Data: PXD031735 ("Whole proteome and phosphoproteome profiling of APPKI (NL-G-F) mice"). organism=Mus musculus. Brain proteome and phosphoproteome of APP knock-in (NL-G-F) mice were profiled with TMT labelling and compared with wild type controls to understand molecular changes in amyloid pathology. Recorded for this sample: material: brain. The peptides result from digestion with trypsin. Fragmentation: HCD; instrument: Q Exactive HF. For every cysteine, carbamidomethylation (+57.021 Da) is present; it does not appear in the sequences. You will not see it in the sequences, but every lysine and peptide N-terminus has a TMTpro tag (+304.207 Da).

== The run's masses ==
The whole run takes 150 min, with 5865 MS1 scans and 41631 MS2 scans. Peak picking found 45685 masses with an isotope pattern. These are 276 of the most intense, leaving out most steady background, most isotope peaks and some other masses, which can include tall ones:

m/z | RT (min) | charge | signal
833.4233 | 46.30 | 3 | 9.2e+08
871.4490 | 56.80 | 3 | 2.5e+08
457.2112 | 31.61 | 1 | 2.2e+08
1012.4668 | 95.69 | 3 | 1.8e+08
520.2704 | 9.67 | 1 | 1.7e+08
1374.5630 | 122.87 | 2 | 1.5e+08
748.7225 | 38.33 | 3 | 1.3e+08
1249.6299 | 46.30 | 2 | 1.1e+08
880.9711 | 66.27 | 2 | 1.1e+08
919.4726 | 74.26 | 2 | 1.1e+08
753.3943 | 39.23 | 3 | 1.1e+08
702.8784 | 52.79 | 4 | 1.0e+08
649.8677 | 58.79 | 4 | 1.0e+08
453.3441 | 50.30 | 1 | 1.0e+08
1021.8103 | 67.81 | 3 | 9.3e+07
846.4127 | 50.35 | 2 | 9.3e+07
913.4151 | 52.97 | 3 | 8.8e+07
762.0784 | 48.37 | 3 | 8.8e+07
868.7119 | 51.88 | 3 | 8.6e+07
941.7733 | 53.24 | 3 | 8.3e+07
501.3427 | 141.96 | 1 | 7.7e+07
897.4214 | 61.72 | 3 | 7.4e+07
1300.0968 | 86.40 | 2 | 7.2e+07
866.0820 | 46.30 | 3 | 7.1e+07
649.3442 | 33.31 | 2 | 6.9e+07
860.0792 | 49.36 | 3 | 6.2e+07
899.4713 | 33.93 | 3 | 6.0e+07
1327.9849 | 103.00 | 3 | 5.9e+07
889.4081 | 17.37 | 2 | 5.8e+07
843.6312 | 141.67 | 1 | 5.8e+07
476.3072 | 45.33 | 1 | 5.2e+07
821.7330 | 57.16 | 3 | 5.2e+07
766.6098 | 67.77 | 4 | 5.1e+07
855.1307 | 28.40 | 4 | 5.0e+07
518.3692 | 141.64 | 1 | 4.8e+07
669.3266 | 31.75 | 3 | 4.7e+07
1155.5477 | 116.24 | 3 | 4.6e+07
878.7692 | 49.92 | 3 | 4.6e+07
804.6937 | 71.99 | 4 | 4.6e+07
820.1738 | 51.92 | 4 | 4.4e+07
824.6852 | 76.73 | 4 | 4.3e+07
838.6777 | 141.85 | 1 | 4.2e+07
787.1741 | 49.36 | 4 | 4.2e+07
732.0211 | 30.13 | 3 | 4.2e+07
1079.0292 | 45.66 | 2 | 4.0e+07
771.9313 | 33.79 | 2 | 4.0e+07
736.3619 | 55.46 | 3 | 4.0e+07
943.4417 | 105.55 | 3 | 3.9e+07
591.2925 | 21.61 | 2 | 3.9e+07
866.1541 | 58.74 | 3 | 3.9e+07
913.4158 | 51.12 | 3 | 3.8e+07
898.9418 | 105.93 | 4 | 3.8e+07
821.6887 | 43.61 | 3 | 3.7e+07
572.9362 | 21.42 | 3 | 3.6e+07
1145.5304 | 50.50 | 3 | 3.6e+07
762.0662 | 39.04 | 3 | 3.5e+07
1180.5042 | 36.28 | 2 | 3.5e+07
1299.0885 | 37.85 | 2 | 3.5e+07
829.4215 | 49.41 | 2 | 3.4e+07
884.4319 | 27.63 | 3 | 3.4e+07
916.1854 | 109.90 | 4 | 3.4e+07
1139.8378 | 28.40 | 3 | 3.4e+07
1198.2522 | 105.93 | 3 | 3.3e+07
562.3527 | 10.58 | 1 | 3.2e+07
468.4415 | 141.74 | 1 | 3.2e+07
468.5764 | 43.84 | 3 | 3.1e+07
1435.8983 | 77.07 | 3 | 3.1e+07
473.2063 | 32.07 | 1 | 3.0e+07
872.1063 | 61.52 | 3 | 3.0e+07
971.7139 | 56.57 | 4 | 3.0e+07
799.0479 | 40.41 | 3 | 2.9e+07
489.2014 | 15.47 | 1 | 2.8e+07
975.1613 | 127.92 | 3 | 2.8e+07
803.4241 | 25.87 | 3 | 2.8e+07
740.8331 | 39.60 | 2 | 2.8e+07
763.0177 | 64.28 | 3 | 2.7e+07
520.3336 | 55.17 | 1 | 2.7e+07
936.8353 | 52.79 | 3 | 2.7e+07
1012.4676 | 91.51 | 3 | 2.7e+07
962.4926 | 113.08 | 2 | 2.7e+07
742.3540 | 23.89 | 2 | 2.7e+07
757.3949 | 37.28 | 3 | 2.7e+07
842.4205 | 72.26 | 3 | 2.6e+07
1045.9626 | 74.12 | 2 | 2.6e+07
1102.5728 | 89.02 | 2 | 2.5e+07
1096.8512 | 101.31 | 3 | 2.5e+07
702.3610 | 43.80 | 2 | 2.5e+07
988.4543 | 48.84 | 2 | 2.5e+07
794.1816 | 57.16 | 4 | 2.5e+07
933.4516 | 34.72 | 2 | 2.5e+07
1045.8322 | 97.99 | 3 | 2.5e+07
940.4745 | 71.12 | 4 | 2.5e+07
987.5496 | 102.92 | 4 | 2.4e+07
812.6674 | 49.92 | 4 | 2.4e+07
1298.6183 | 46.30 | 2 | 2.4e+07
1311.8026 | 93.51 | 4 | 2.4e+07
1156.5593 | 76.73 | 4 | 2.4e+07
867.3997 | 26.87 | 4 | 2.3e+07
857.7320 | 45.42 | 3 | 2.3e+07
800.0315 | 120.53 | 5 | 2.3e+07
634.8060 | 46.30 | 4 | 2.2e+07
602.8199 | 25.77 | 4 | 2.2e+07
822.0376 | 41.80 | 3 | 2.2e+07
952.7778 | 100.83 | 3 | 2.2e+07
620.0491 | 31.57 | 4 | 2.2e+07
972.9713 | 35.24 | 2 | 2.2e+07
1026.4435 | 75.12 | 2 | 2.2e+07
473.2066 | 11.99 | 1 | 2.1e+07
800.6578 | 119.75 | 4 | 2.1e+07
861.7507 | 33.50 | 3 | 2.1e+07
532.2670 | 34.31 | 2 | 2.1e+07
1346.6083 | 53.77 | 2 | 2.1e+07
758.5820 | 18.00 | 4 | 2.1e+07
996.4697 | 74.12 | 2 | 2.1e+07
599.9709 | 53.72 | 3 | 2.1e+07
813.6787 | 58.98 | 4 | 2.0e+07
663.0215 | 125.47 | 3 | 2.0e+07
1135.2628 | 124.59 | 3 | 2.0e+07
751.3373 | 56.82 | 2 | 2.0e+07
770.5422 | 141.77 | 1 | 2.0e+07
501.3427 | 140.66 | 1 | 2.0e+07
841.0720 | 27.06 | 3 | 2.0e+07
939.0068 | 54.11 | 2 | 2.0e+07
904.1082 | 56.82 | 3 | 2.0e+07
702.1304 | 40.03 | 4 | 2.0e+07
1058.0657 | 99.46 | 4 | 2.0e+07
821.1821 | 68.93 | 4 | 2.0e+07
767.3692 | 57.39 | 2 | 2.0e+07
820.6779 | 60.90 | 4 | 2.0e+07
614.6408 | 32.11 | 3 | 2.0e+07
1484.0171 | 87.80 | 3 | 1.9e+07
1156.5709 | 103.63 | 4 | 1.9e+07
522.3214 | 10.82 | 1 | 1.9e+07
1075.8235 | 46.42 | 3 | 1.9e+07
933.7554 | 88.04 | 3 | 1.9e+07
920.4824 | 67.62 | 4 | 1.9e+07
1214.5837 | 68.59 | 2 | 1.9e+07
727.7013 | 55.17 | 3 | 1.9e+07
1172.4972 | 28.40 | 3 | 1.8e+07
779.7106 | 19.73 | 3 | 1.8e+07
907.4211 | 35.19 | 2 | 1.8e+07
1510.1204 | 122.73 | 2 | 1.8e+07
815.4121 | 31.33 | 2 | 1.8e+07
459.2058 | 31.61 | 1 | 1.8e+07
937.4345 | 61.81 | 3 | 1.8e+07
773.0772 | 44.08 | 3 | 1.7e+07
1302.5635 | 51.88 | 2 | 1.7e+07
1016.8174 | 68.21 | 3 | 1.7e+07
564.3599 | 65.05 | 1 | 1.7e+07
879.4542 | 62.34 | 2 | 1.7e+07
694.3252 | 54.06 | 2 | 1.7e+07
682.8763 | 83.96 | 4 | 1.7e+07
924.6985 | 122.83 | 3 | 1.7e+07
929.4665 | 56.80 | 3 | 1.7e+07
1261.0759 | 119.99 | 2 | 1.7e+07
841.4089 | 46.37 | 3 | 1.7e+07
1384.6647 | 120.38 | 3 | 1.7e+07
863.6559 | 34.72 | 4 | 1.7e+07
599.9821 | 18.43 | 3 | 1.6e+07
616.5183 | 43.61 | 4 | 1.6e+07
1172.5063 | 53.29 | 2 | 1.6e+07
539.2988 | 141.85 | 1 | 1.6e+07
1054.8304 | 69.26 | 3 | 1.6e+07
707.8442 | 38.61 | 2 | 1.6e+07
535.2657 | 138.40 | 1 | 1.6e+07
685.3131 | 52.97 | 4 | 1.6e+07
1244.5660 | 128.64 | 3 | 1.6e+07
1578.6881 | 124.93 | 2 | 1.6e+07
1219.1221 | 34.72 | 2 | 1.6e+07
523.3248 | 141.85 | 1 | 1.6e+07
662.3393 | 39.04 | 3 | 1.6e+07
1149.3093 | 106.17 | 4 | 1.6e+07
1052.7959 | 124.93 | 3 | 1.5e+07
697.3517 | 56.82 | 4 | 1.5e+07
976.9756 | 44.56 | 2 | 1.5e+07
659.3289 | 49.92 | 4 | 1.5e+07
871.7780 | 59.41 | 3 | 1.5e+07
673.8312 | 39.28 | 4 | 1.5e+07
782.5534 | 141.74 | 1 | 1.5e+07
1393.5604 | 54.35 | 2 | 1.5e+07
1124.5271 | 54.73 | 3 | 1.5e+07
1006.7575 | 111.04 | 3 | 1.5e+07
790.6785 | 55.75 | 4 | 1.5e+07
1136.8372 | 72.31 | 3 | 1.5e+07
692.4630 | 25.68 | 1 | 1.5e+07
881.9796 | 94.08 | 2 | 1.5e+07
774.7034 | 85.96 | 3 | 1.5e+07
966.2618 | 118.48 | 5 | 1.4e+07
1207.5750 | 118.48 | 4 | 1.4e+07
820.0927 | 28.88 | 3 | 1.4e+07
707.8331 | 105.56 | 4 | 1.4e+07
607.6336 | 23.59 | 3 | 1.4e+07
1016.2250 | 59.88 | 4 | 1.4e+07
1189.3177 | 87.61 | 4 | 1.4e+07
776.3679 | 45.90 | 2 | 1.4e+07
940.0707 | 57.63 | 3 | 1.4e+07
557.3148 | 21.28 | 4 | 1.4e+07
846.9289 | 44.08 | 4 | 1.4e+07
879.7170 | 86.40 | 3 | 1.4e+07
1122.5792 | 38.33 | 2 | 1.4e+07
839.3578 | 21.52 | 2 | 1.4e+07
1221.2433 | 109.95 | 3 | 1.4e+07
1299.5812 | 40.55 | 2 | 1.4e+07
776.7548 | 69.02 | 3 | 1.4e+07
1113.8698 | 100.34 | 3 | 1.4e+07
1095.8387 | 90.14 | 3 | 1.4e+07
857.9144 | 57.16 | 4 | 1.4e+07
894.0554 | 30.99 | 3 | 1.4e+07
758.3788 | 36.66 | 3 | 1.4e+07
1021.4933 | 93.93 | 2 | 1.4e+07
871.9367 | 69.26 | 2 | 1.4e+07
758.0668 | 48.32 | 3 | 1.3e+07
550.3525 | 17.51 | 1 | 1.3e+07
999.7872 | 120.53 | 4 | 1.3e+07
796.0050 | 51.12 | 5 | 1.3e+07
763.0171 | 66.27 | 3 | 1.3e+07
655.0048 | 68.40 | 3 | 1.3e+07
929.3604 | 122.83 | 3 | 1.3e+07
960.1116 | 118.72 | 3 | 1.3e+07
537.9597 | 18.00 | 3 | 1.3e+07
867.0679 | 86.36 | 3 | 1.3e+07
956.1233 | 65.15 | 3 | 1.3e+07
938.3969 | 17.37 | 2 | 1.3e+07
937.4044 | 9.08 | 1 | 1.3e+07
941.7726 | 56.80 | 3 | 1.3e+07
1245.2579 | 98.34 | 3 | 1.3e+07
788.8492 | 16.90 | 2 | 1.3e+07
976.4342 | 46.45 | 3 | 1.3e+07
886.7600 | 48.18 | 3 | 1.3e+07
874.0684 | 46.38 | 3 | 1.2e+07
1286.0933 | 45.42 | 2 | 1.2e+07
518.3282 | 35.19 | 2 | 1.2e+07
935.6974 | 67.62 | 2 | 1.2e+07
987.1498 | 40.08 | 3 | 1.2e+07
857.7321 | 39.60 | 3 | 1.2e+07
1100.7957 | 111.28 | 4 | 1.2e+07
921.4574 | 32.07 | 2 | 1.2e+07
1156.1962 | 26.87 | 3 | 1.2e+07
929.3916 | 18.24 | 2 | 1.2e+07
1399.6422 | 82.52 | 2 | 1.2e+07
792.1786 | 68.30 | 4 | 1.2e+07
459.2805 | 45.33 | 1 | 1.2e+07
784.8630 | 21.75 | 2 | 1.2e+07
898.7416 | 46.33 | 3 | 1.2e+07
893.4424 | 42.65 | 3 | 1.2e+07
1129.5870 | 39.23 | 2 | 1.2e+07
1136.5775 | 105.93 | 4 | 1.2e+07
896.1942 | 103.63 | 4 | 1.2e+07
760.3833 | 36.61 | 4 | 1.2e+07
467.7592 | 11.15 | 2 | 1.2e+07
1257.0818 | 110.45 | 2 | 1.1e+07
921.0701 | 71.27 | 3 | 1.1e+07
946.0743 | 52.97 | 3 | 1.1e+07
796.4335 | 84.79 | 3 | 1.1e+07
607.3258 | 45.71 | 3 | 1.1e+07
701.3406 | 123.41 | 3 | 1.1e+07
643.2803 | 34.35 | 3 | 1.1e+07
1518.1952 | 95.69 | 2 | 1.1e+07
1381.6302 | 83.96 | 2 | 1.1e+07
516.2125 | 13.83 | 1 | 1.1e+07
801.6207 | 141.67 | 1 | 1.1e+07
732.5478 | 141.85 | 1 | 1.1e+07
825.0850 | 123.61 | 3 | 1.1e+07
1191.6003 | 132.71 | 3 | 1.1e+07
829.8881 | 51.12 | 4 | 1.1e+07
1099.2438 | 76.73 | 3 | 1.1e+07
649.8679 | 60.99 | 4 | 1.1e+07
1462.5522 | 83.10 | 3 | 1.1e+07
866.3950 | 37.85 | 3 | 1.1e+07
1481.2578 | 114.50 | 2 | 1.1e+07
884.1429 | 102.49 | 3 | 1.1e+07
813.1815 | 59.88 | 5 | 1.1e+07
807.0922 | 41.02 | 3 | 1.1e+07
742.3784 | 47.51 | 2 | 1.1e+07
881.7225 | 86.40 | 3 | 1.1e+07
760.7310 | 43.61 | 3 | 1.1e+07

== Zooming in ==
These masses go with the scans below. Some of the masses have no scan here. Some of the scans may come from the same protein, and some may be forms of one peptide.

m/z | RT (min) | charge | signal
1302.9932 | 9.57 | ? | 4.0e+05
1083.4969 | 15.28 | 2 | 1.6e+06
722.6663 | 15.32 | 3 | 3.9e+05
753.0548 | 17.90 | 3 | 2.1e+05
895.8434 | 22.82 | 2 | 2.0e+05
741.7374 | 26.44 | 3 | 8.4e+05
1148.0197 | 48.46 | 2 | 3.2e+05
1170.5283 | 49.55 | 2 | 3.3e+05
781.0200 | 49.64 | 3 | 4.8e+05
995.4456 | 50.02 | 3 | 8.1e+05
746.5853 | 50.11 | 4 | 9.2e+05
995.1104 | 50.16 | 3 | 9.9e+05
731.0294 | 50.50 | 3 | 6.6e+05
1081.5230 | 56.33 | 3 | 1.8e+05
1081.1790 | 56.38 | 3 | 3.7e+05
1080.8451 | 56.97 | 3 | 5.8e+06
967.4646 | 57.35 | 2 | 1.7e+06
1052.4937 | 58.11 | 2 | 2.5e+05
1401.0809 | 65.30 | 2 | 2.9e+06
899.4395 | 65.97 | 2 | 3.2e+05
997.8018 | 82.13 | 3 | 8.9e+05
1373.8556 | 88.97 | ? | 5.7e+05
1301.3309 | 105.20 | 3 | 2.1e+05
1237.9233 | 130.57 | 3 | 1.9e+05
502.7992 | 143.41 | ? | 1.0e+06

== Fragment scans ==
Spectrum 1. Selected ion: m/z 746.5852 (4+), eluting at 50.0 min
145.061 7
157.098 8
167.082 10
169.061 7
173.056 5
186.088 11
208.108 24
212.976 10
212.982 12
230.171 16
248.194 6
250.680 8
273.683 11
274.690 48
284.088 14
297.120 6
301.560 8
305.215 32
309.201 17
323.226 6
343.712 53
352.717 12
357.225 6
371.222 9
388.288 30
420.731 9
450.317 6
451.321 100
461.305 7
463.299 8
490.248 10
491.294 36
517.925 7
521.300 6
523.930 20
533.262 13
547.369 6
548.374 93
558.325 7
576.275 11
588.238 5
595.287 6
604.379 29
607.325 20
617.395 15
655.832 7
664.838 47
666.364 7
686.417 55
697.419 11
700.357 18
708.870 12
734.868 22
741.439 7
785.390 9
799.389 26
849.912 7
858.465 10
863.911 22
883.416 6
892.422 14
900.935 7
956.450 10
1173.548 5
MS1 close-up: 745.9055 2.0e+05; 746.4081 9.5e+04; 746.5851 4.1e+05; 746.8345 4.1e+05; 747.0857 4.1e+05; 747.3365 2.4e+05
Peptide: WLHSGRGDDAS(+79.97)EEGQNGSS(+79.97)PK selected as M+1
Conf.: almost certain
From: Alpha-adducin (Add1, Q9QYC0)
Fragment assignments: 451.321 (y1), 548.374 (y2), 274.690 (y2 2+), 491.294 (b1), 604.379 (b2), 741.439 (b3), 371.222 (b3 2+), 521.300 (b6 2+), 607.325 (b8 2+), 664.838 (b9 2+), 700.357 (b10 2+), 617.395 (y3-H3PO4), 309.201 (y3-H3PO4 2+), 352.717 (y4-H3PO4 2+), 956.450 (y6-NH3), 655.832 (b9-H2O 2+), 734.868 (b11-H3PO4 2+), 799.389 (b12-H3PO4 2+), 863.911 (b13-H3PO4 2+), 892.422 (b14-H3PO4 2+), 463.299 (a1), 145.061 (internal SG), 173.056 (internal GD), 186.088 (internal GQ), 305.215 (whole tag)

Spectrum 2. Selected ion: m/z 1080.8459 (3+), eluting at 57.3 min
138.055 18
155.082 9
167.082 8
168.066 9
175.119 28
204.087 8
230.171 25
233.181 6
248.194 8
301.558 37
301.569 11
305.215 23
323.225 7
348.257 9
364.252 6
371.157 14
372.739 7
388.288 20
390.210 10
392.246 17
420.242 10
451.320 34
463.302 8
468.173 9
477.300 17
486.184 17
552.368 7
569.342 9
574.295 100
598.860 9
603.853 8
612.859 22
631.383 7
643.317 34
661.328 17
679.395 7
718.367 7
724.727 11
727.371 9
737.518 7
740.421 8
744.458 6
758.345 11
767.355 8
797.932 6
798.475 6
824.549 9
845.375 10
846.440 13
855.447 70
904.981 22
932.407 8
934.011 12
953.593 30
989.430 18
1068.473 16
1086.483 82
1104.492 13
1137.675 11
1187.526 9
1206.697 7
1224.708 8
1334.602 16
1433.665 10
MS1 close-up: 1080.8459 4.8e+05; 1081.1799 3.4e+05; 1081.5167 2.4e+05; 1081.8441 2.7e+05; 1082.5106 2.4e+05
Peptide: SKEPSSPGTDDVFTPGSSDS(+79.97)PSSQR
Conf.: highly likely
Next best: SKEPSSPGTDDVFTPGSS(+79.97)DSPSSQR, less likely
The doubt is over which residue is modified.
From: Sodium/hydrogen exchanger 1 (Slc9a1, Q61165)
Fragment assignments (first sequence): 175.119 (y1), 390.210 (y3), 574.295 (y5), 392.246 (b1), 824.549 (b2), 953.593 (b3), 477.300 (b3 2+), 1137.675 (b5), 569.342 (b5 2+), 1224.708 (b6), 612.859 (b6 2+), 740.421 (b9 2+), 797.932 (b10 2+), 855.447 (b11 2+), 904.981 (b12 2+), 643.317 (y6-H3PO4), 758.345 (y7-H3PO4), 845.375 (y8-H3PO4), 932.407 (y9-H3PO4), 989.430 (y10-H3PO4), 1086.483 (y11-H3PO4), 1187.526 (y12-H3PO4), 1334.602 (y13-H3PO4), 1433.665 (y14-H3PO4), 1206.697 (b6-H2O), 603.853 (b6-H2O 2+), 846.440 (b11-H2O 2+), 364.252 (a1), 155.082 (internal PG), 371.157 (internal PGTD), 486.184 (internal PGTDD), 305.215 (whole tag)

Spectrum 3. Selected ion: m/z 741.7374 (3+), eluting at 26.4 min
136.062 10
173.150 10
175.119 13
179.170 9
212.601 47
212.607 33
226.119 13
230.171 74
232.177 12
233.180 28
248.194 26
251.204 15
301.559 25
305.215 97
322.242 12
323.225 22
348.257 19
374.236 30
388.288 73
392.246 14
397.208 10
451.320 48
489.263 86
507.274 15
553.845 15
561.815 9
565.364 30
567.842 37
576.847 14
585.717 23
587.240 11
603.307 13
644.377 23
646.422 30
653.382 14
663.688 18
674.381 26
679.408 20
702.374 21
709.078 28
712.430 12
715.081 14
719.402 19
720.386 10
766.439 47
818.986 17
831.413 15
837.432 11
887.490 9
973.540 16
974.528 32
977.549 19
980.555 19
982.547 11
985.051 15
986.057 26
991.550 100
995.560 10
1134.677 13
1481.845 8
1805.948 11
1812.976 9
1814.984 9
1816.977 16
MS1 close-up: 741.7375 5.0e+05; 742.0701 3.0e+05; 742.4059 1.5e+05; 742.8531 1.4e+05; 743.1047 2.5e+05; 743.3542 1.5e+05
Peptide: S(+79.97)DGGVKPQSNNK
Conf.: almost certain
From: Calcium/calmodulin-dependent protein kinase II gamma (Camk2g, A0A286YCW8)
Fragment assignments: 451.320 (y1), 565.364 (y2), 679.408 (y3), 766.439 (y4), 991.550 (y6), 712.430 (y7 2+), 818.986 (y10 2+), 587.240 (b2), 973.540 (y6-H2O), 974.528 (y6-NH3), 489.263 (b2-H3PO4), 603.307 (b4-H3PO4), 702.374 (b5-H3PO4), 1134.677 (b6-H3PO4), 567.842 (b6-H3PO4 2+), 720.386 (b8-H2O 2+), 709.078 (parent-H3PO4 3+), 646.422 (internal GGVK), 305.215 (whole tag)

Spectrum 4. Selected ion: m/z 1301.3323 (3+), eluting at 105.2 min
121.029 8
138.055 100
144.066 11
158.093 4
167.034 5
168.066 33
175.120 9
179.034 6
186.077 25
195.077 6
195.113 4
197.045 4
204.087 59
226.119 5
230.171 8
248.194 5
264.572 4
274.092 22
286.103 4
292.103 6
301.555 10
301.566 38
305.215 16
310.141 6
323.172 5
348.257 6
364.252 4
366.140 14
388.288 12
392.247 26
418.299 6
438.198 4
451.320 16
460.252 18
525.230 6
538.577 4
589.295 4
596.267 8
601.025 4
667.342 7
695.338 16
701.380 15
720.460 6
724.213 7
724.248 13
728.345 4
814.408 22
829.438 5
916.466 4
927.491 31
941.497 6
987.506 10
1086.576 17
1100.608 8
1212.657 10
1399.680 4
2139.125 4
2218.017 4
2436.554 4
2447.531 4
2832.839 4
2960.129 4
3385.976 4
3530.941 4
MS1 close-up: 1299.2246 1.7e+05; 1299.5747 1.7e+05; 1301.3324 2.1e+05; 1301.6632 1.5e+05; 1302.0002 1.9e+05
Peptide: SPPDQSAVPNT(+79.97)PPSTPVKLEEDLPQEPTSR
Conf.: highly likely
From: Alpha-adducin (Add1, Q9QYC0)
Fragment assignments: 175.120 (y1), 460.252 (y4), 589.295 (y5), 814.408 (y7), 927.491 (y8), 1212.657 (y19 2+), 392.247 (b1), 701.380 (b4), 829.438 (b5), 916.466 (b6), 987.506 (b7), 1086.576 (b8), 158.093 (y1-NH3), 364.252 (a1), 310.141 (internal PPD), 438.198 (internal PPDQ), 525.230 (internal PPDQS), 596.267 (internal PPDQSA), 305.215 (whole tag)

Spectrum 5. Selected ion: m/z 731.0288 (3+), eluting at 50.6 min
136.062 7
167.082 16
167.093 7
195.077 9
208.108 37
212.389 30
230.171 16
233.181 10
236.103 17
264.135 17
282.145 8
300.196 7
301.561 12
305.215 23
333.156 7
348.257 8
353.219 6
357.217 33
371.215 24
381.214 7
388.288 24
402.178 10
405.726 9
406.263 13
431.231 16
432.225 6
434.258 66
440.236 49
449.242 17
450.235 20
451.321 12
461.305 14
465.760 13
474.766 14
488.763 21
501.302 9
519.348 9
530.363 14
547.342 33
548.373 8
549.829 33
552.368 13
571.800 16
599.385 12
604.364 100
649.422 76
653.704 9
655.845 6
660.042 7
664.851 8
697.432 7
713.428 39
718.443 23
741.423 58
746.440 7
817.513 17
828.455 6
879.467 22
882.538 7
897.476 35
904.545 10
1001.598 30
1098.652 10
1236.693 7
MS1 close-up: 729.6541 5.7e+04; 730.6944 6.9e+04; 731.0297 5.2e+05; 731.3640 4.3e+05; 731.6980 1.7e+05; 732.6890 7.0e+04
Peptide: EIGHSS(+79.97)PPSVS(+79.97)PKT
Conf.: highly likely
Next best: EIGHS(+79.97)SPPSVS(+79.97)PKT, less likely
The doubt is over which residue is modified.
From: Lysosomal cholesterol signaling protein (Gpr155, A2AWR3)
Fragment assignments (first sequence): 552.368 (y2), 649.422 (y3), 434.258 (b1), 547.342 (b2), 604.364 (b3), 741.423 (b4), 371.215 (b4 2+), 828.455 (b5), 718.443 (y4-H3PO4), 817.513 (y5-H3PO4), 904.545 (y6-H3PO4), 1001.598 (y7-H3PO4), 501.302 (y7-H3PO4 2+), 1098.652 (y8-H3PO4), 549.829 (y8-H3PO4 2+), 405.726 (b5-H2O 2+), 897.476 (b6-H3PO4), 449.242 (b6-H3PO4 2+), 406.263 (a1), 519.348 (a2), 713.428 (a4), 264.135 (internal PPS-H2O), 282.145 (internal PPS), 381.214 (internal PPSV), 530.363 (internal PK), 305.215 (whole tag)

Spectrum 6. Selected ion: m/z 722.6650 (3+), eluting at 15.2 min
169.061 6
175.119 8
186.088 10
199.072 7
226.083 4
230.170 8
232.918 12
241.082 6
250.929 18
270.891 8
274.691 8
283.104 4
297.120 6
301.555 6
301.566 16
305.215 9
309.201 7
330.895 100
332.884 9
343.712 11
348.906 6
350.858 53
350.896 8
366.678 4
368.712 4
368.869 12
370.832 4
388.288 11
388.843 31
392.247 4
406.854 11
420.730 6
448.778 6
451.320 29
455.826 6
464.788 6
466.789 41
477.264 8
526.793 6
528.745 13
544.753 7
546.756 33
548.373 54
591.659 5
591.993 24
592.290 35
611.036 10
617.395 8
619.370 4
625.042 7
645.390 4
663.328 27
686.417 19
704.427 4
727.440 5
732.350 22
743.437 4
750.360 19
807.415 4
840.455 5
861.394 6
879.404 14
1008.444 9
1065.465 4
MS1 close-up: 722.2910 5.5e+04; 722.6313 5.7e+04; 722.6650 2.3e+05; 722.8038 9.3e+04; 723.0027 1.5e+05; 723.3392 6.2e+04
Peptide: GDDASEEGQNGSS(+79.97)PK
Conf.: highly likely
From: Alpha-adducin (Add1, Q9QYC0)
Fragment assignments: 451.320 (y1), 548.373 (y2), 274.691 (y2 2+), 477.264 (b2), 592.290 (b3), 663.328 (b4), 750.360 (b5), 879.404 (b6), 1008.444 (b7), 1065.465 (b8), 617.395 (y3-H3PO4), 309.201 (y3-H3PO4 2+), 704.427 (y4-H3PO4), 732.350 (b5-H2O), 861.394 (b6-H2O), 305.215 (whole tag)

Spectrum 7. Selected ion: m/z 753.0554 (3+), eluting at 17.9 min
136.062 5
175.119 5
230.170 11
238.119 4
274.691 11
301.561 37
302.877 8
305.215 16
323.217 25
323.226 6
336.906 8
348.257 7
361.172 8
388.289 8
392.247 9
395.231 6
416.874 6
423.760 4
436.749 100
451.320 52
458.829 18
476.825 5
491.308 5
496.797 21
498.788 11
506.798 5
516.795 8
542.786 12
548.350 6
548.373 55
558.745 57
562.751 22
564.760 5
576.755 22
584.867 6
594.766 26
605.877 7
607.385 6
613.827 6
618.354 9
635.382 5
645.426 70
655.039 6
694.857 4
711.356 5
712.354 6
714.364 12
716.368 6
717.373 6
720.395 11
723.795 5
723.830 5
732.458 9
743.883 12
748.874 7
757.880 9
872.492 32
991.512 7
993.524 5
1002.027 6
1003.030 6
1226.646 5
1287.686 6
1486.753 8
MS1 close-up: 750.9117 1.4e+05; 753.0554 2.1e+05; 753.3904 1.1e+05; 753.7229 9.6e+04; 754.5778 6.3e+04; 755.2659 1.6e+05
Peptide: SRSPGT(+79.97)PAGEGSGSPPK
Conf.: almost certain
From: Alpha-adducin (Add1, Q9QYC0)
Fragment assignments: 451.320 (y1), 548.373 (y2), 274.691 (y2 2+), 645.426 (y3), 323.217 (y3 2+), 732.458 (y4), 1287.686 (y11), 392.247 (b1), 548.350 (b2), 635.382 (b3), 395.231 (b5 2+), 618.354 (b3-NH3), 872.492 (b6-H3PO4), 436.749 (b6-H3PO4 2+), 1226.646 (b10-H3PO4), 613.827 (b10-H3PO4 2+), 714.364 (b13-H3PO4 2+), 757.880 (b14-H3PO4 2+), 607.385 (a3), 720.395 (parent-H3PO4 3+), 305.215 (whole tag)

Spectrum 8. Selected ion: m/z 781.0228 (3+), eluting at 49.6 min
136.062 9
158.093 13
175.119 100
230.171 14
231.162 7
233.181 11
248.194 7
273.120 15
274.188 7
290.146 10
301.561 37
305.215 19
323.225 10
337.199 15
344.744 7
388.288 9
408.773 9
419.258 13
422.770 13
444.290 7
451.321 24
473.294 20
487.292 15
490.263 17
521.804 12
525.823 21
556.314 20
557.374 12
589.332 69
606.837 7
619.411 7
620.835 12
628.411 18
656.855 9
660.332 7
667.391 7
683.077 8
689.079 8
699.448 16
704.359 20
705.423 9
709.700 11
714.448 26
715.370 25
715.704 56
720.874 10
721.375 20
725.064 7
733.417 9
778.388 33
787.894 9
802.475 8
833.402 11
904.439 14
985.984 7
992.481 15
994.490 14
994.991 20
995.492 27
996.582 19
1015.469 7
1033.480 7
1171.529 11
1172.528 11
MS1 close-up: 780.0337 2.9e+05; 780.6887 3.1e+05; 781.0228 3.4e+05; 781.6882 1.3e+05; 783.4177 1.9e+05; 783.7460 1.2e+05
Peptide: RLAAQES(+79.97)S(+79.97)EAEDVTVDR selected as M+1
Conf.: almost certain
From: WASH complex subunit 2 (Washc2, Q6PGL7)
Fragment assignments: 175.119 (y1), 290.146 (y2), 490.263 (y4), 589.332 (y5), 704.359 (y6), 833.402 (y7), 904.439 (y8), 1033.480 (y9), 231.162 (b1 2+), 323.225 (b3 2+), 422.770 (b5 2+), 487.292 (b6 2+), 158.093 (y1-NH3), 273.120 (y2-NH3), 1015.469 (y9-H2O), 557.374 (b2-NH3), 628.411 (b3-NH3), 699.448 (b4-NH3), 521.804 (b7-H3PO4 2+), 305.215 (whole tag)

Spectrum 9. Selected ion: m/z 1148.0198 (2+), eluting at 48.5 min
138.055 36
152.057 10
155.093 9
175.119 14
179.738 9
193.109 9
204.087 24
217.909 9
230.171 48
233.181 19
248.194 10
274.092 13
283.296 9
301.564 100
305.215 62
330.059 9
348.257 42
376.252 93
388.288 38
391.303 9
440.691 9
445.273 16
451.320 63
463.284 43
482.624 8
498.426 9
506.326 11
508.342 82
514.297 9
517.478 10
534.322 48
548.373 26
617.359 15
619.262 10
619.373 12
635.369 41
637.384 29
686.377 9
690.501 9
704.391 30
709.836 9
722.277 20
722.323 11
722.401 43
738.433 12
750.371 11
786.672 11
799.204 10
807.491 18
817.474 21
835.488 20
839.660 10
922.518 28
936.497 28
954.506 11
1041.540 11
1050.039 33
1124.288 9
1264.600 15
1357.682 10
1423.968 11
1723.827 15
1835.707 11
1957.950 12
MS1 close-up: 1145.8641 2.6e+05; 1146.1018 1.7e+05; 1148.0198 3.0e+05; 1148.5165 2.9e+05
Peptide: ASATSLSGS(+79.97)DS(+79.97)ETEGK
Conf.: more likely than not
Next best: ASATSLS(+79.97)GS(+79.97)DSETEGK, less likely; ASATSLS(+79.97)GSDS(+79.97)ETEGK, less likely
The doubt is over which residue is modified.
From: Cap-specific mRNA (nucleoside-2'-O-)-methyltransferase 1 (Cmtr1, Q9DBC3)
Fragment assignments (first sequence): 451.320 (y1), 508.342 (y2), 637.384 (y3), 738.433 (y4), 376.252 (b1), 463.284 (b2), 534.322 (b3), 635.369 (b4), 722.401 (b5), 835.488 (b6), 922.518 (b7), 619.373 (y3-H2O), 936.497 (y6-H3PO4), 445.273 (b2-H2O), 617.359 (b4-H2O), 704.391 (b5-H2O), 817.474 (b6-H2O), 348.257 (a1), 506.326 (a3), 807.491 (a6), 305.215 (whole tag)

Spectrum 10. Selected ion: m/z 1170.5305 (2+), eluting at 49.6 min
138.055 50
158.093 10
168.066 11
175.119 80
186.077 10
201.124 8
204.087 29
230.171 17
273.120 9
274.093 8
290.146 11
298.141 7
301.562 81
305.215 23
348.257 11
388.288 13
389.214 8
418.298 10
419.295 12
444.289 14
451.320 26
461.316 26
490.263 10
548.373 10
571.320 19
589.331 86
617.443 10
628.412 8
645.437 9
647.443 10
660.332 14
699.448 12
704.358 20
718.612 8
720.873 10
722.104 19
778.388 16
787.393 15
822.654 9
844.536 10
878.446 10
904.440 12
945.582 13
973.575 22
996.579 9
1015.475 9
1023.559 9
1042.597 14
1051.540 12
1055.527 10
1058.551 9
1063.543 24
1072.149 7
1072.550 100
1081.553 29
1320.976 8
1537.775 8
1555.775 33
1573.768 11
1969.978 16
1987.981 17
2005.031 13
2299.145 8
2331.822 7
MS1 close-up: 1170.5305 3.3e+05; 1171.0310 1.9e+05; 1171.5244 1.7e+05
Peptide: RLAAQES(+79.97)S(+79.97)EAEDVTVDR
Conf.: almost certain
From: WASH complex subunit 2 (Washc2, Q6PGL7)
Fragment assignments: 175.119 (y1), 290.146 (y2), 389.214 (y3), 490.263 (y4), 589.331 (y5), 704.358 (y6), 904.440 (y8), 461.316 (b1), 645.437 (b3), 844.536 (b5), 973.575 (b6), 158.093 (y1-NH3), 273.120 (y2-NH3), 571.320 (y5-H2O), 1015.475 (y9-H2O), 628.412 (b3-NH3), 699.448 (b4-NH3), 1042.597 (b7-H3PO4), 617.443 (a3), 945.582 (a6), 305.215 (whole tag)

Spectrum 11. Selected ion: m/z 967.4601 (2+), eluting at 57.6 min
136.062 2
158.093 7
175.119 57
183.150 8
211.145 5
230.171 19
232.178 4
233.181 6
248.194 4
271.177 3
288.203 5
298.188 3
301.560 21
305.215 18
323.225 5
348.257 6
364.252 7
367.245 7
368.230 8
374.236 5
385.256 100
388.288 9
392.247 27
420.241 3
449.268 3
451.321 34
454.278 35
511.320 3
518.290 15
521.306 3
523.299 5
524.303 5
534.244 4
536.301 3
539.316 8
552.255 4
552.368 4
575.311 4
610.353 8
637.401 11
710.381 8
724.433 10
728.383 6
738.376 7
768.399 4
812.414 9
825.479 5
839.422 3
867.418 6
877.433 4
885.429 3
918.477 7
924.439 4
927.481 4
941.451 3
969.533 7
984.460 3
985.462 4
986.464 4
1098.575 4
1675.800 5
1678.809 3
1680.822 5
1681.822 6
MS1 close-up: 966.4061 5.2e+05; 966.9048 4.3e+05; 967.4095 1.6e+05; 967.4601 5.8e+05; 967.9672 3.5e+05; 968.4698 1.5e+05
Peptide: SGS(+79.97)GYEGSTSWK
Conf.: almost certain
From: C-type lectin domain family 2 member L (Clec2l, P0C7M9)
Fragment assignments: 451.321 (y1), 637.401 (y2), 724.433 (y3), 825.479 (y4), 969.533 (y6), 1098.575 (y7), 392.247 (b1), 449.268 (b2), 518.290 (b3-H3PO4), 575.311 (b4-H3PO4), 738.376 (b5-H3PO4), 867.418 (b6-H3PO4), 924.439 (b7-H3PO4), 364.252 (a1), 918.477 (parent-H3PO4 2+), 305.215 (whole tag)

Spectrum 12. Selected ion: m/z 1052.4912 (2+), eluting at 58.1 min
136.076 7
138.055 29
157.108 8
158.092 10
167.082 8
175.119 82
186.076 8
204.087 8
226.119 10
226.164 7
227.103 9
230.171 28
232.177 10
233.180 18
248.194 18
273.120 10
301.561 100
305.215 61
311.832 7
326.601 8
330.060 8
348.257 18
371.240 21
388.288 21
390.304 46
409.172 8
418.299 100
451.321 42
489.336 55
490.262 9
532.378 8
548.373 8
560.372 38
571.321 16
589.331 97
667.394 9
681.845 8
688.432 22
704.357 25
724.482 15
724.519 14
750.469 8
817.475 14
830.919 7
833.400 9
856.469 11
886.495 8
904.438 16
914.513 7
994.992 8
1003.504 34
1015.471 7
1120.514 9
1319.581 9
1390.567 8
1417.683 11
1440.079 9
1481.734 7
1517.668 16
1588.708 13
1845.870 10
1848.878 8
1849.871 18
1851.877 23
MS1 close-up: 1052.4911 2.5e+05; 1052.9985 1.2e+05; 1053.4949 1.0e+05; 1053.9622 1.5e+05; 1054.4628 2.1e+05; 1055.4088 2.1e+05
Relative to scan 10, the neutral mass is about 236.08 Da lighter. The peaks in common include that scan's y1, y4, y5, y6 and y8.
Peptide: LAAQES(+79.97)SEAEDVTVDR
Conf.: highly likely
From: WASH complex subunit 2 (Washc2, Q6PGL7)
Fragment assignments: 175.119 (y1), 490.262 (y4), 589.331 (y5), 704.357 (y6), 833.400 (y7), 904.438 (y8), 1120.514 (y10), 418.299 (b1), 489.336 (b2), 560.372 (b3), 688.432 (b4), 817.475 (b5), 157.108 (y1-H2O), 158.092 (y1-NH3), 273.120 (y2-NH3), 571.321 (y5-H2O), 1015.471 (y9-H2O), 1517.668 (y14-H3PO4), 1588.708 (y15-H3PO4), 886.495 (b6-H3PO4), 1417.683 (b11-H3PO4), 390.304 (a1), 532.378 (a3), 1003.504 (parent-H3PO4 2+), 305.215 (whole tag)

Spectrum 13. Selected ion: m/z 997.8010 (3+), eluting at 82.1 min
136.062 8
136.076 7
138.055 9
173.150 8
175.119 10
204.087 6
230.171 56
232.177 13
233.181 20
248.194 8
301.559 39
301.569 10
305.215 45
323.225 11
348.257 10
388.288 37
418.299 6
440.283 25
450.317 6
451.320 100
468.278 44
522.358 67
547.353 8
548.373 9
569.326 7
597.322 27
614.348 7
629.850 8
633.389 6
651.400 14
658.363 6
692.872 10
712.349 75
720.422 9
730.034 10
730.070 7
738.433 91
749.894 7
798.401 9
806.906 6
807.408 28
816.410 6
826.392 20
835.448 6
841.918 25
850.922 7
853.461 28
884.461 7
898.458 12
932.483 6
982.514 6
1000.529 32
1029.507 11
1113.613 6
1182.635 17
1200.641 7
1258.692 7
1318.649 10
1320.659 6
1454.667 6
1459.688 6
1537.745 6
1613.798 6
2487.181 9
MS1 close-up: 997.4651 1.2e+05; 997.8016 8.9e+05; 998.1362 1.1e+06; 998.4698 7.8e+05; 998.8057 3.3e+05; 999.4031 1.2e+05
Peptide: YEDNKGS(+79.97)NDS(+79.97)IFDSEAK
Conf.: almost certain
From: Cytoplasmic phosphatidylinositol transfer protein 1 (Pitpnc1, Q8K4R4)
Fragment assignments: 451.320 (y1), 522.358 (y2), 651.400 (y3), 738.433 (y4), 853.461 (y5), 1000.529 (y6), 1113.613 (y7), 468.278 (b1), 597.322 (b2), 712.349 (b3), 826.392 (b4), 1258.692 (b5), 629.850 (b5 2+), 658.363 (b6 2+), 633.389 (y3-H2O), 720.422 (y4-H2O), 835.448 (y5-H2O), 982.514 (y6-H2O), 1182.635 (y8-H3PO4), 692.872 (b7-H3PO4 2+), 749.894 (b8-H3PO4 2+), 1613.798 (b9-H3PO4), 807.408 (b9-H3PO4 2+), 440.283 (a1), 569.326 (a2), 798.401 (a4), 547.353 (internal NK), 136.076 (Y immonium), 305.215 (whole tag)

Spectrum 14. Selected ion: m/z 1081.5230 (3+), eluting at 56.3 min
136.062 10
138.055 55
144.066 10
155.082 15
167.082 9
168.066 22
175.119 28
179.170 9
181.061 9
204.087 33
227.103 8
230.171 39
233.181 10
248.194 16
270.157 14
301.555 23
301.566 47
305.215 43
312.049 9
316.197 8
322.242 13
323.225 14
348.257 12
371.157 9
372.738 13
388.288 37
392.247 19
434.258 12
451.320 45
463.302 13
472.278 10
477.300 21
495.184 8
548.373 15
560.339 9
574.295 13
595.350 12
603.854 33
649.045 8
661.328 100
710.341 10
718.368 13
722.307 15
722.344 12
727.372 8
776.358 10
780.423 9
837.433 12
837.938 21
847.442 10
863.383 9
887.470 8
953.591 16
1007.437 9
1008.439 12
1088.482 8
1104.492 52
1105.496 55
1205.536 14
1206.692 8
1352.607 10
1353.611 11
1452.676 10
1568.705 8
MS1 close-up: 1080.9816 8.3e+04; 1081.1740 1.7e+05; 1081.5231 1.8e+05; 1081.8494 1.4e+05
Peptide: SKEPS(+79.97)SPGTDDVFTPGSSDSPSSQR selected as M+2
Conf.: about even
Next best: SKEPSS(+79.97)PGTDDVFTPGSSDSPSSQR selected as M+2, less likely
The doubt is over which residue is modified.
From: Sodium/hydrogen exchanger 1 (Slc9a1, Q61165)
Fragment assignments (first sequence): 175.119 (y1), 574.295 (y5), 661.328 (y6), 776.358 (y7), 863.383 (y8), 1007.437 (y10), 1104.492 (y11), 1205.536 (y12), 1352.607 (y13), 392.247 (b1), 953.591 (b3), 477.300 (b3 2+), 560.339 (b5-H3PO4 2+), 1206.692 (b6-H3PO4), 603.854 (b6-H3PO4 2+), 371.157 (internal PGTD), 305.215 (whole tag), 1008.439 (y10 isotope), 1105.496 (y11 isotope), 1353.611 (y13 isotope)

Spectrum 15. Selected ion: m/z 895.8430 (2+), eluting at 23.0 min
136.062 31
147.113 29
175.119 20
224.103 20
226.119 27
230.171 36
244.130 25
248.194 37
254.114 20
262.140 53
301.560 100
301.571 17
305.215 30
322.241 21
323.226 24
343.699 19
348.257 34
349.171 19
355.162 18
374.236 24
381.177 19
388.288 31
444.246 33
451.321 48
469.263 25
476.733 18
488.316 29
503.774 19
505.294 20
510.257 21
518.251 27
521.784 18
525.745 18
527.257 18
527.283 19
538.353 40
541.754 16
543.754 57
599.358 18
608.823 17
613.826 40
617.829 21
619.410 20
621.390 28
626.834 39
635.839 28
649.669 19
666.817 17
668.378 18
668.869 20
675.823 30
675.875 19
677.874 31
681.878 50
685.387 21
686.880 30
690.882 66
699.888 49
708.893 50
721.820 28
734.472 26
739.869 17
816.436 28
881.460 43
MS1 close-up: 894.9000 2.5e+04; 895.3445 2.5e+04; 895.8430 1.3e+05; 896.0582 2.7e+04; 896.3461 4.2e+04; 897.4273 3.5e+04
Peptide: unidentified

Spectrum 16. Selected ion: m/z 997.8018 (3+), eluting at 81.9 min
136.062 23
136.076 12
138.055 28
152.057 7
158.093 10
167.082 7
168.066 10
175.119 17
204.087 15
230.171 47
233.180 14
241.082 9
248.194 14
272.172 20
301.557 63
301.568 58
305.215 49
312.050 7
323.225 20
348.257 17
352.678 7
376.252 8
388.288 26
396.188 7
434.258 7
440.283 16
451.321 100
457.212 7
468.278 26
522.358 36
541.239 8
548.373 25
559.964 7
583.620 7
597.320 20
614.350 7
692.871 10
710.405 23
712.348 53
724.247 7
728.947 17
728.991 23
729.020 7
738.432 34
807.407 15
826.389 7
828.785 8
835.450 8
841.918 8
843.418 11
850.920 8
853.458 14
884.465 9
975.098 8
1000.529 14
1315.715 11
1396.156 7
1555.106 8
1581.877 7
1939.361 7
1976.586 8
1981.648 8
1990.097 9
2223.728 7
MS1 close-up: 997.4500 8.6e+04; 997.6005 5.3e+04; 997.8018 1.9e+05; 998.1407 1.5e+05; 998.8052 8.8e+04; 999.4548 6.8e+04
Same precursor as scan 13 and at about the same time. Recurring here: scan 13's b2, b3, b4, y1, y2, y4, y5 and y6.
Peptide: YEDNKGS(+79.97)NDS(+79.97)IFDSEAK
Conf.: almost certain
From: Cytoplasmic phosphatidylinositol transfer protein 1 (Pitpnc1, Q8K4R4)
Fragment assignments: 451.321 (y1), 522.358 (y2), 738.432 (y4), 853.458 (y5), 1000.529 (y6), 468.278 (b1), 597.320 (b2), 712.348 (b3), 826.389 (b4), 1315.715 (b6), 835.450 (y5-H2O), 692.871 (b7-H3PO4 2+), 807.407 (b9-H3PO4 2+), 440.283 (a1), 136.076 (Y immonium), 305.215 (whole tag)

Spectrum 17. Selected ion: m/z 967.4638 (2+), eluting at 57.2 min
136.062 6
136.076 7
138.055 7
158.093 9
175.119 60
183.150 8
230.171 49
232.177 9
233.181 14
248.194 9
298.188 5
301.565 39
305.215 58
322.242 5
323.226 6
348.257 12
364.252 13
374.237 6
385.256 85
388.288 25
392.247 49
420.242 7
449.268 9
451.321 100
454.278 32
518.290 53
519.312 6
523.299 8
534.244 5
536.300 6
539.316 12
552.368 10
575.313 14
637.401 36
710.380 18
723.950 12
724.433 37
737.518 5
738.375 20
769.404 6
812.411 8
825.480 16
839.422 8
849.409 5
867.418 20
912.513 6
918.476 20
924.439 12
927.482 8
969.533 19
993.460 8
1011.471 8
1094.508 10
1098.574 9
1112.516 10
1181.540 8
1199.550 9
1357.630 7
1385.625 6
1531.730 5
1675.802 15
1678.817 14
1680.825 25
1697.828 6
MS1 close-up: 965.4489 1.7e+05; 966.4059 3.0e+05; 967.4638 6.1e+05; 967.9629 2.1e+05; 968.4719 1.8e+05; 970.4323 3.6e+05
The same precursor as scan 11 and at about the same time. Shared peaks include that scan's b1, b2, y1, y2, y3, y4, y6 and y7.
Peptide: SGS(+79.97)GYEGSTSWK
Conf.: almost certain
From: C-type lectin domain family 2 member L (Clec2l, P0C7M9)
Fragment assignments: 451.321 (y1), 637.401 (y2), 724.433 (y3), 825.480 (y4), 912.513 (y5), 969.533 (y6), 1098.574 (y7), 392.247 (b1), 449.268 (b2), 518.290 (b3-H3PO4), 575.313 (b4-H3PO4), 738.375 (b5-H3PO4), 867.418 (b6-H3PO4), 924.439 (b7-H3PO4), 1011.471 (b8-H3PO4), 1112.516 (b9-H3PO4), 1199.550 (b10-H3PO4), 1385.625 (b11-H3PO4), 364.252 (a1), 918.476 (parent-H3PO4 2+), 136.076 (Y immonium), 305.215 (whole tag)

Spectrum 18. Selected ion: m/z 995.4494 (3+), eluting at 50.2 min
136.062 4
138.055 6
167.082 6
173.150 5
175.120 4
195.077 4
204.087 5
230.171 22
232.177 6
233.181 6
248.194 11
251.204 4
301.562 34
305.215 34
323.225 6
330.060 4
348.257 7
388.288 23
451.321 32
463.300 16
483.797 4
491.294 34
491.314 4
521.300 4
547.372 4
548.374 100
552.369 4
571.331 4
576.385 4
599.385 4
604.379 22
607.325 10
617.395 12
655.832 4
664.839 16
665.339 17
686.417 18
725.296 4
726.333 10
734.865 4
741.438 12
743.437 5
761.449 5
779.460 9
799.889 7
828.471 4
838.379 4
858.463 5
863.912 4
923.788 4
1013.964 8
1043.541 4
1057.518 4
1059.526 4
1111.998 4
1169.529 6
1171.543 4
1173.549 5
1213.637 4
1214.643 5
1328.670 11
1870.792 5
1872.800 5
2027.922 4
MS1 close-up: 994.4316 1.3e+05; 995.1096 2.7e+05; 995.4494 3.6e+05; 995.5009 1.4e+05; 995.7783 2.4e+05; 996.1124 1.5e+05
Peptide: WLHSGRGDDAS(+79.97)EEGQNGSS(+79.97)PK selected as M+2
Conf.: highly likely
Next best: WLHSGRGDDAS(+79.97)EEGQN(+0.98)GS(+79.97)SPK selected as M+1, less likely
From: Alpha-adducin (Add1, Q9QYC0)
Fragment assignments (first sequence): 451.321 (y1), 548.374 (y2), 491.294 (b1), 604.379 (b2), 741.438 (b3), 828.471 (b4), 521.300 (b6 2+), 1213.637 (b8), 607.325 (b8 2+), 1328.670 (b9), 664.839 (b9 2+), 617.395 (y3-H3PO4), 761.449 (y5-H3PO4), 655.832 (b9-H2O 2+), 734.865 (b11-H3PO4 2+), 863.912 (b13-H3PO4 2+), 463.300 (a1), 576.385 (a2), 305.215 (whole tag), 665.339 (b9 2+ isotope), 1214.643 (b8 isotope)

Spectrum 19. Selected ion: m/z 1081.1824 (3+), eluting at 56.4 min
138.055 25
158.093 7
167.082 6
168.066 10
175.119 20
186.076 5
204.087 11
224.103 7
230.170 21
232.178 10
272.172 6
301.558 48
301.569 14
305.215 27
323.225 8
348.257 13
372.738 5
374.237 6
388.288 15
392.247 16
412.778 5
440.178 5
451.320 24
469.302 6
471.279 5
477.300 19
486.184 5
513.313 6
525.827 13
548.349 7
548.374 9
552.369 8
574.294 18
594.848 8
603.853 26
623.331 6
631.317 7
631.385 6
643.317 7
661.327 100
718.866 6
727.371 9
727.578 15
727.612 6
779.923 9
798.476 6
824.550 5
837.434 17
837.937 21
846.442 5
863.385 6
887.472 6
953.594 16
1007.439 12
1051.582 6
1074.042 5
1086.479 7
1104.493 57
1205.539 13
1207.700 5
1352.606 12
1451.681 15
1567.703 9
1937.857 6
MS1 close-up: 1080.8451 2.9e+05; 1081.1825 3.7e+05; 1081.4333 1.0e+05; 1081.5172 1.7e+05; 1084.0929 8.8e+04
Peptide: SKEPSS(+79.97)PGTDDVFTPGSSDSPSSQR selected as M+1
Conf.: more likely than not
Next best: SKEPS(+79.97)SPGTDDVFTPGSSDSPSSQR selected as M+1, less likely
The doubt is over which residue is modified.
From: Sodium/hydrogen exchanger 1 (Slc9a1, Q61165)
Fragment assignments (first sequence): 175.119 (y1), 574.294 (y5), 661.327 (y6), 863.385 (y8), 1007.439 (y10), 1104.493 (y11), 1205.539 (y12), 1352.606 (y13), 1451.681 (y14), 392.247 (b1), 824.550 (b2), 412.778 (b2 2+), 953.594 (b3), 477.300 (b3 2+), 525.827 (b4 2+), 158.093 (y1-NH3), 643.317 (y6-H2O), 1086.479 (y11-H2O), 603.853 (b6-H3PO4 2+), 846.442 (b11-H3PO4 2+), 486.184 (internal PGTDD), 305.215 (whole tag)

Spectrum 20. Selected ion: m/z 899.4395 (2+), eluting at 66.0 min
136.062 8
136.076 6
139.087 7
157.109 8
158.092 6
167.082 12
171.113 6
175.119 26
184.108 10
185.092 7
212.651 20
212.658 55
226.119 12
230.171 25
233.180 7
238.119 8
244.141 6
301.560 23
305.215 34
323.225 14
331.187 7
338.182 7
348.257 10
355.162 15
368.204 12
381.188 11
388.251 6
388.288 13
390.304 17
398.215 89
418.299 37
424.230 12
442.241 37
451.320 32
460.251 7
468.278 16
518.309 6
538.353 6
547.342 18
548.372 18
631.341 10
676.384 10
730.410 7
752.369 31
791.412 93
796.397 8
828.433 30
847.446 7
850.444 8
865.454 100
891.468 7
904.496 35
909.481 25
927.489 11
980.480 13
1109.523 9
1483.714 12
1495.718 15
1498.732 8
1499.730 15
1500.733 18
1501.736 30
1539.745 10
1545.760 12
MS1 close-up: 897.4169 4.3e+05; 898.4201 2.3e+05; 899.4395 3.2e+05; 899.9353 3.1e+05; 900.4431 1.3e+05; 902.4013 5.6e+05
Peptide: LEEDLPQEPTS(+79.97)R
Conf.: more likely than not
Next best: LEEDLPQEPT(+79.97)SR, less likely
The doubt is over which residue is modified.
From: Alpha-adducin (Add1, Q9QYC0), if the peptide is right
Fragment assignments (first sequence): 175.119 (y1), 418.299 (b1), 547.342 (b2), 676.384 (b3), 791.412 (b4), 904.496 (b5), 157.109 (y1-H2O), 158.092 (y1-NH3), 244.141 (y2-H3PO4), 442.241 (y4-H3PO4), 796.397 (y7-H3PO4), 909.481 (y8-H3PO4), 390.304 (a1), 850.444 (parent-H3PO4 2+), 355.162 (internal PQE), 305.215 (whole tag)

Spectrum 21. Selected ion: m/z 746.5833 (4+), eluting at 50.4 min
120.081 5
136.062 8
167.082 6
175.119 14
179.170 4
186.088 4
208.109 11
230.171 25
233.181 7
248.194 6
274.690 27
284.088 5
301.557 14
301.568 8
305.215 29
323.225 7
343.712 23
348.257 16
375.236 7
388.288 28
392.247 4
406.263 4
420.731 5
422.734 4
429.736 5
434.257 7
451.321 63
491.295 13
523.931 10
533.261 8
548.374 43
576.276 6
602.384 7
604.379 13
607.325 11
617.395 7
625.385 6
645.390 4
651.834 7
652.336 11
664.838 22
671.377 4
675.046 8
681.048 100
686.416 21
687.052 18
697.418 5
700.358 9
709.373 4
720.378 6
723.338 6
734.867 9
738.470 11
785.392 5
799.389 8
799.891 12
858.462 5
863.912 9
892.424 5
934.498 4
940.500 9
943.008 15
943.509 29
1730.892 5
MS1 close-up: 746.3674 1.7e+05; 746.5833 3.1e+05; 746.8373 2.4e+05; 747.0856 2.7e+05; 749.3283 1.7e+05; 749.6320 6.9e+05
Peptide: WLHSGRGDDAS(+79.97)EEGQN(+0.98)GS(+79.97)SPK
Conf.: about even
Next best: WLHSGRGDDAS(+79.97)EEGQNGSS(+79.97)PK selected as M+1, about even
From: Alpha-adducin (Add1, Q9QYC0)
Fragment assignments (first sequence): 451.321 (y1), 548.374 (y2), 274.690 (y2 2+), 491.295 (b1), 604.379 (b2), 607.325 (b8 2+), 664.838 (b9 2+), 700.358 (b10 2+), 617.395 (y3-H2O), 734.867 (b11-H3PO4 2+), 799.389 (b12-H3PO4 2+), 863.912 (b13-H3PO4 2+), 892.424 (b14-H3PO4 2+), 305.215 (whole tag), 799.891 (b12-H3PO4 2+ isotope)

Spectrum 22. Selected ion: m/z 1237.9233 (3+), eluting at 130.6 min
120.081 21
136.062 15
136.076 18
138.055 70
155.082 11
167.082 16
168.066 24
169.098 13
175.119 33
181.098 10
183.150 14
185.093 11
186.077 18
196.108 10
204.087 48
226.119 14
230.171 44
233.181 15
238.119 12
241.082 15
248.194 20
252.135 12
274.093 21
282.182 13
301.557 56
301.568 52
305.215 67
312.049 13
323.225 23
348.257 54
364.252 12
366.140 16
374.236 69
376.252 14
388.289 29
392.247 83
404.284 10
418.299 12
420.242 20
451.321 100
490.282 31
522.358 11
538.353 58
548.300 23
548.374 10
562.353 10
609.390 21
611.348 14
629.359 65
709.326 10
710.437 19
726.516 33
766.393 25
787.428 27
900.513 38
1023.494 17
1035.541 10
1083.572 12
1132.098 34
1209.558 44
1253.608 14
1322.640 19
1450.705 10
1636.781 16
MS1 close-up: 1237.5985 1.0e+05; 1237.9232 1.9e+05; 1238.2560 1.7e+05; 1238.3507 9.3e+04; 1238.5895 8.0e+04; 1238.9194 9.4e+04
Peptide: SPGT(+79.97)PAGEGSGS(+79.97)PPKWQIGEQEFEALMR
Conf.: about even
Next best: SPGT(+79.97)PAGEGS(+79.97)GSPPKWQIGEQEFEALMR, less likely; S(+79.97)PGTPAGEGSGS(+79.97)PPKWQIGEQEFEALMR, less likely
The doubt is over which residue is modified.
From: Alpha-adducin (Add1, Q9QYC0)
Fragment assignments (first sequence): 175.119 (y1), 490.282 (y4), 766.393 (y6), 1023.494 (y8), 1209.558 (y10), 1322.640 (y11), 1450.705 (y12), 1636.781 (y13), 1083.572 (y15 2+), 1132.098 (y16 2+), 392.247 (b1), 629.359 (b4-H3PO4), 709.326 (b4-H2O), 364.252 (a1), 226.119 (internal PAG), 120.081 (F immonium), 305.215 (whole tag)

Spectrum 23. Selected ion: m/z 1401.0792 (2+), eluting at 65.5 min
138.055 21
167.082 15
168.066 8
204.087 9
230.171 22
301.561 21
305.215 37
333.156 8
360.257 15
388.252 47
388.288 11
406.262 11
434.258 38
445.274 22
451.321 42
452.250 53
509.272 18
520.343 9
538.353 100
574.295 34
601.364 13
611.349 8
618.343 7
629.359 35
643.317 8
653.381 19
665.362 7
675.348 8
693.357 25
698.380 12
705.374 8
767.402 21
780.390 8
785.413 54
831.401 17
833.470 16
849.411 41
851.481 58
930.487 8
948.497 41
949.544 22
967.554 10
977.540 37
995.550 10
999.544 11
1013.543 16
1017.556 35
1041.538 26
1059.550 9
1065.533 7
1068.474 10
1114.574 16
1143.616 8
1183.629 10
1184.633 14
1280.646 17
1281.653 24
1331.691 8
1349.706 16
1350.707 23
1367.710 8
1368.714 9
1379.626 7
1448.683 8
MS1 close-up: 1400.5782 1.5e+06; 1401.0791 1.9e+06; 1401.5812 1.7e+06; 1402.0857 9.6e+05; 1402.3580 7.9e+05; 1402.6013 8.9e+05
Peptide: EPSSPGT(+79.97)DDVFTPGSSDS(+79.97)PSSQR
Conf.: less likely
Next best: EPSS(+79.97)PGTDDVFTPGSSDS(+79.97)PSSQR, less likely; EPSSPGTDDVFT(+79.97)PGSSDS(+79.97)PSSQR, less likely
The doubt is over which residue is modified.
From: Sodium/hydrogen exchanger 1 (Slc9a1, Q61165), if the peptide is right
Fragment assignments (first sequence): 574.295 (y5), 434.258 (b1), 618.343 (b3), 705.374 (b4), 643.317 (y6-H3PO4), 406.262 (a1), 305.215 (whole tag)

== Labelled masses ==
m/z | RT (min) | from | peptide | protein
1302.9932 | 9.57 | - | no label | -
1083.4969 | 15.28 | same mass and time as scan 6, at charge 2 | GDDASEEGQNGSS(+79.97)PK | Add1
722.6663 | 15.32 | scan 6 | GDDASEEGQNGSS(+79.97)PK | Add1
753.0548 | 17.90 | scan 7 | SRSPGT(+79.97)PAGEGSGSPPK | Add1
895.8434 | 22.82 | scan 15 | no label | -
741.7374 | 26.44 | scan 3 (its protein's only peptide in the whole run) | S(+79.97)DGGVKPQSNNK | Camk2g (rests on one peptide)
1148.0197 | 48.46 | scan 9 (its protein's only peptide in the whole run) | ASATSLSGS(+79.97)DS(+79.97)ETEGK (site uncertain) | Cmtr1 (rests on one peptide)
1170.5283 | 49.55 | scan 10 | RLAAQES(+79.97)S(+79.97)EAEDVTVDR | Washc2
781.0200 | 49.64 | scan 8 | RLAAQES(+79.97)S(+79.97)EAEDVTVDR selected as M+1 | Washc2
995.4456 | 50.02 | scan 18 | WLHSGRGDDAS(+79.97)EEGQNGSS(+79.97)PK selected as M+2 (modification uncertain) | Add1
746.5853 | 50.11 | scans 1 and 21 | WLHSGRGDDAS(+79.97)EEGQNGSS(+79.97)PK selected as M+1 | Add1
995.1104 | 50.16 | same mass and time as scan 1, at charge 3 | WLHSGRGDDAS(+79.97)EEGQNGSS(+79.97)PK selected as M+1 | Add1
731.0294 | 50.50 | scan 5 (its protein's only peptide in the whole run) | EIGHSS(+79.97)PPSVS(+79.97)PKT (site uncertain) | Gpr155 (rests on one peptide)
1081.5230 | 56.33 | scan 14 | SKEPS(+79.97)SPGTDDVFTPGSSDSPSSQR selected as M+2 (site uncertain) | Slc9a1
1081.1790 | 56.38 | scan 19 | SKEPSS(+79.97)PGTDDVFTPGSSDSPSSQR selected as M+1 (site uncertain) | Slc9a1
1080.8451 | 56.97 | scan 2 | SKEPSSPGTDDVFTPGSSDS(+79.97)PSSQR (site uncertain) | Slc9a1
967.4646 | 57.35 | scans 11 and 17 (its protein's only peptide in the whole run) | SGS(+79.97)GYEGSTSWK | Clec2l (rests on one peptide)
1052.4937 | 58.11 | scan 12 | LAAQES(+79.97)SEAEDVTVDR | Washc2
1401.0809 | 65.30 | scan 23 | EPSSPGT(+79.97)DDVFTPGSSDS(+79.97)PSSQR (only a guess) | Slc9a1, if the peptide is right
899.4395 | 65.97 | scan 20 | LEEDLPQEPTS(+79.97)R (uncertain) | Add1, if the peptide is right
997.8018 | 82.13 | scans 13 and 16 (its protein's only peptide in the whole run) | YEDNKGS(+79.97)NDS(+79.97)IFDSEAK | Pitpnc1 (rests on one peptide)
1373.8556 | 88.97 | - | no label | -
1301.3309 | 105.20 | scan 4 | SPPDQSAVPNT(+79.97)PPSTPVKLEEDLPQEPTSR | Add1
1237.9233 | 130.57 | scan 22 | SPGT(+79.97)PAGEGSGS(+79.97)PPKWQIGEQEFEALMR (site uncertain) | Add1
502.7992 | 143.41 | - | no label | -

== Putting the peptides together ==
- Scans 1, 4, 6, 7, 18, 21 and 22: 5 peptides of Alpha-adducin (Add1, Q9QYC0). These scans cover residues 353-382, 447-467 and 600-629 of its 735 residues. Scan 20 may belong here too.
- Scans 8, 10 and 12: 2 peptides of WASH complex subunit 2 (Washc2, Q6PGL7). These scans cover residues 1042-1058 of its 1334 residues.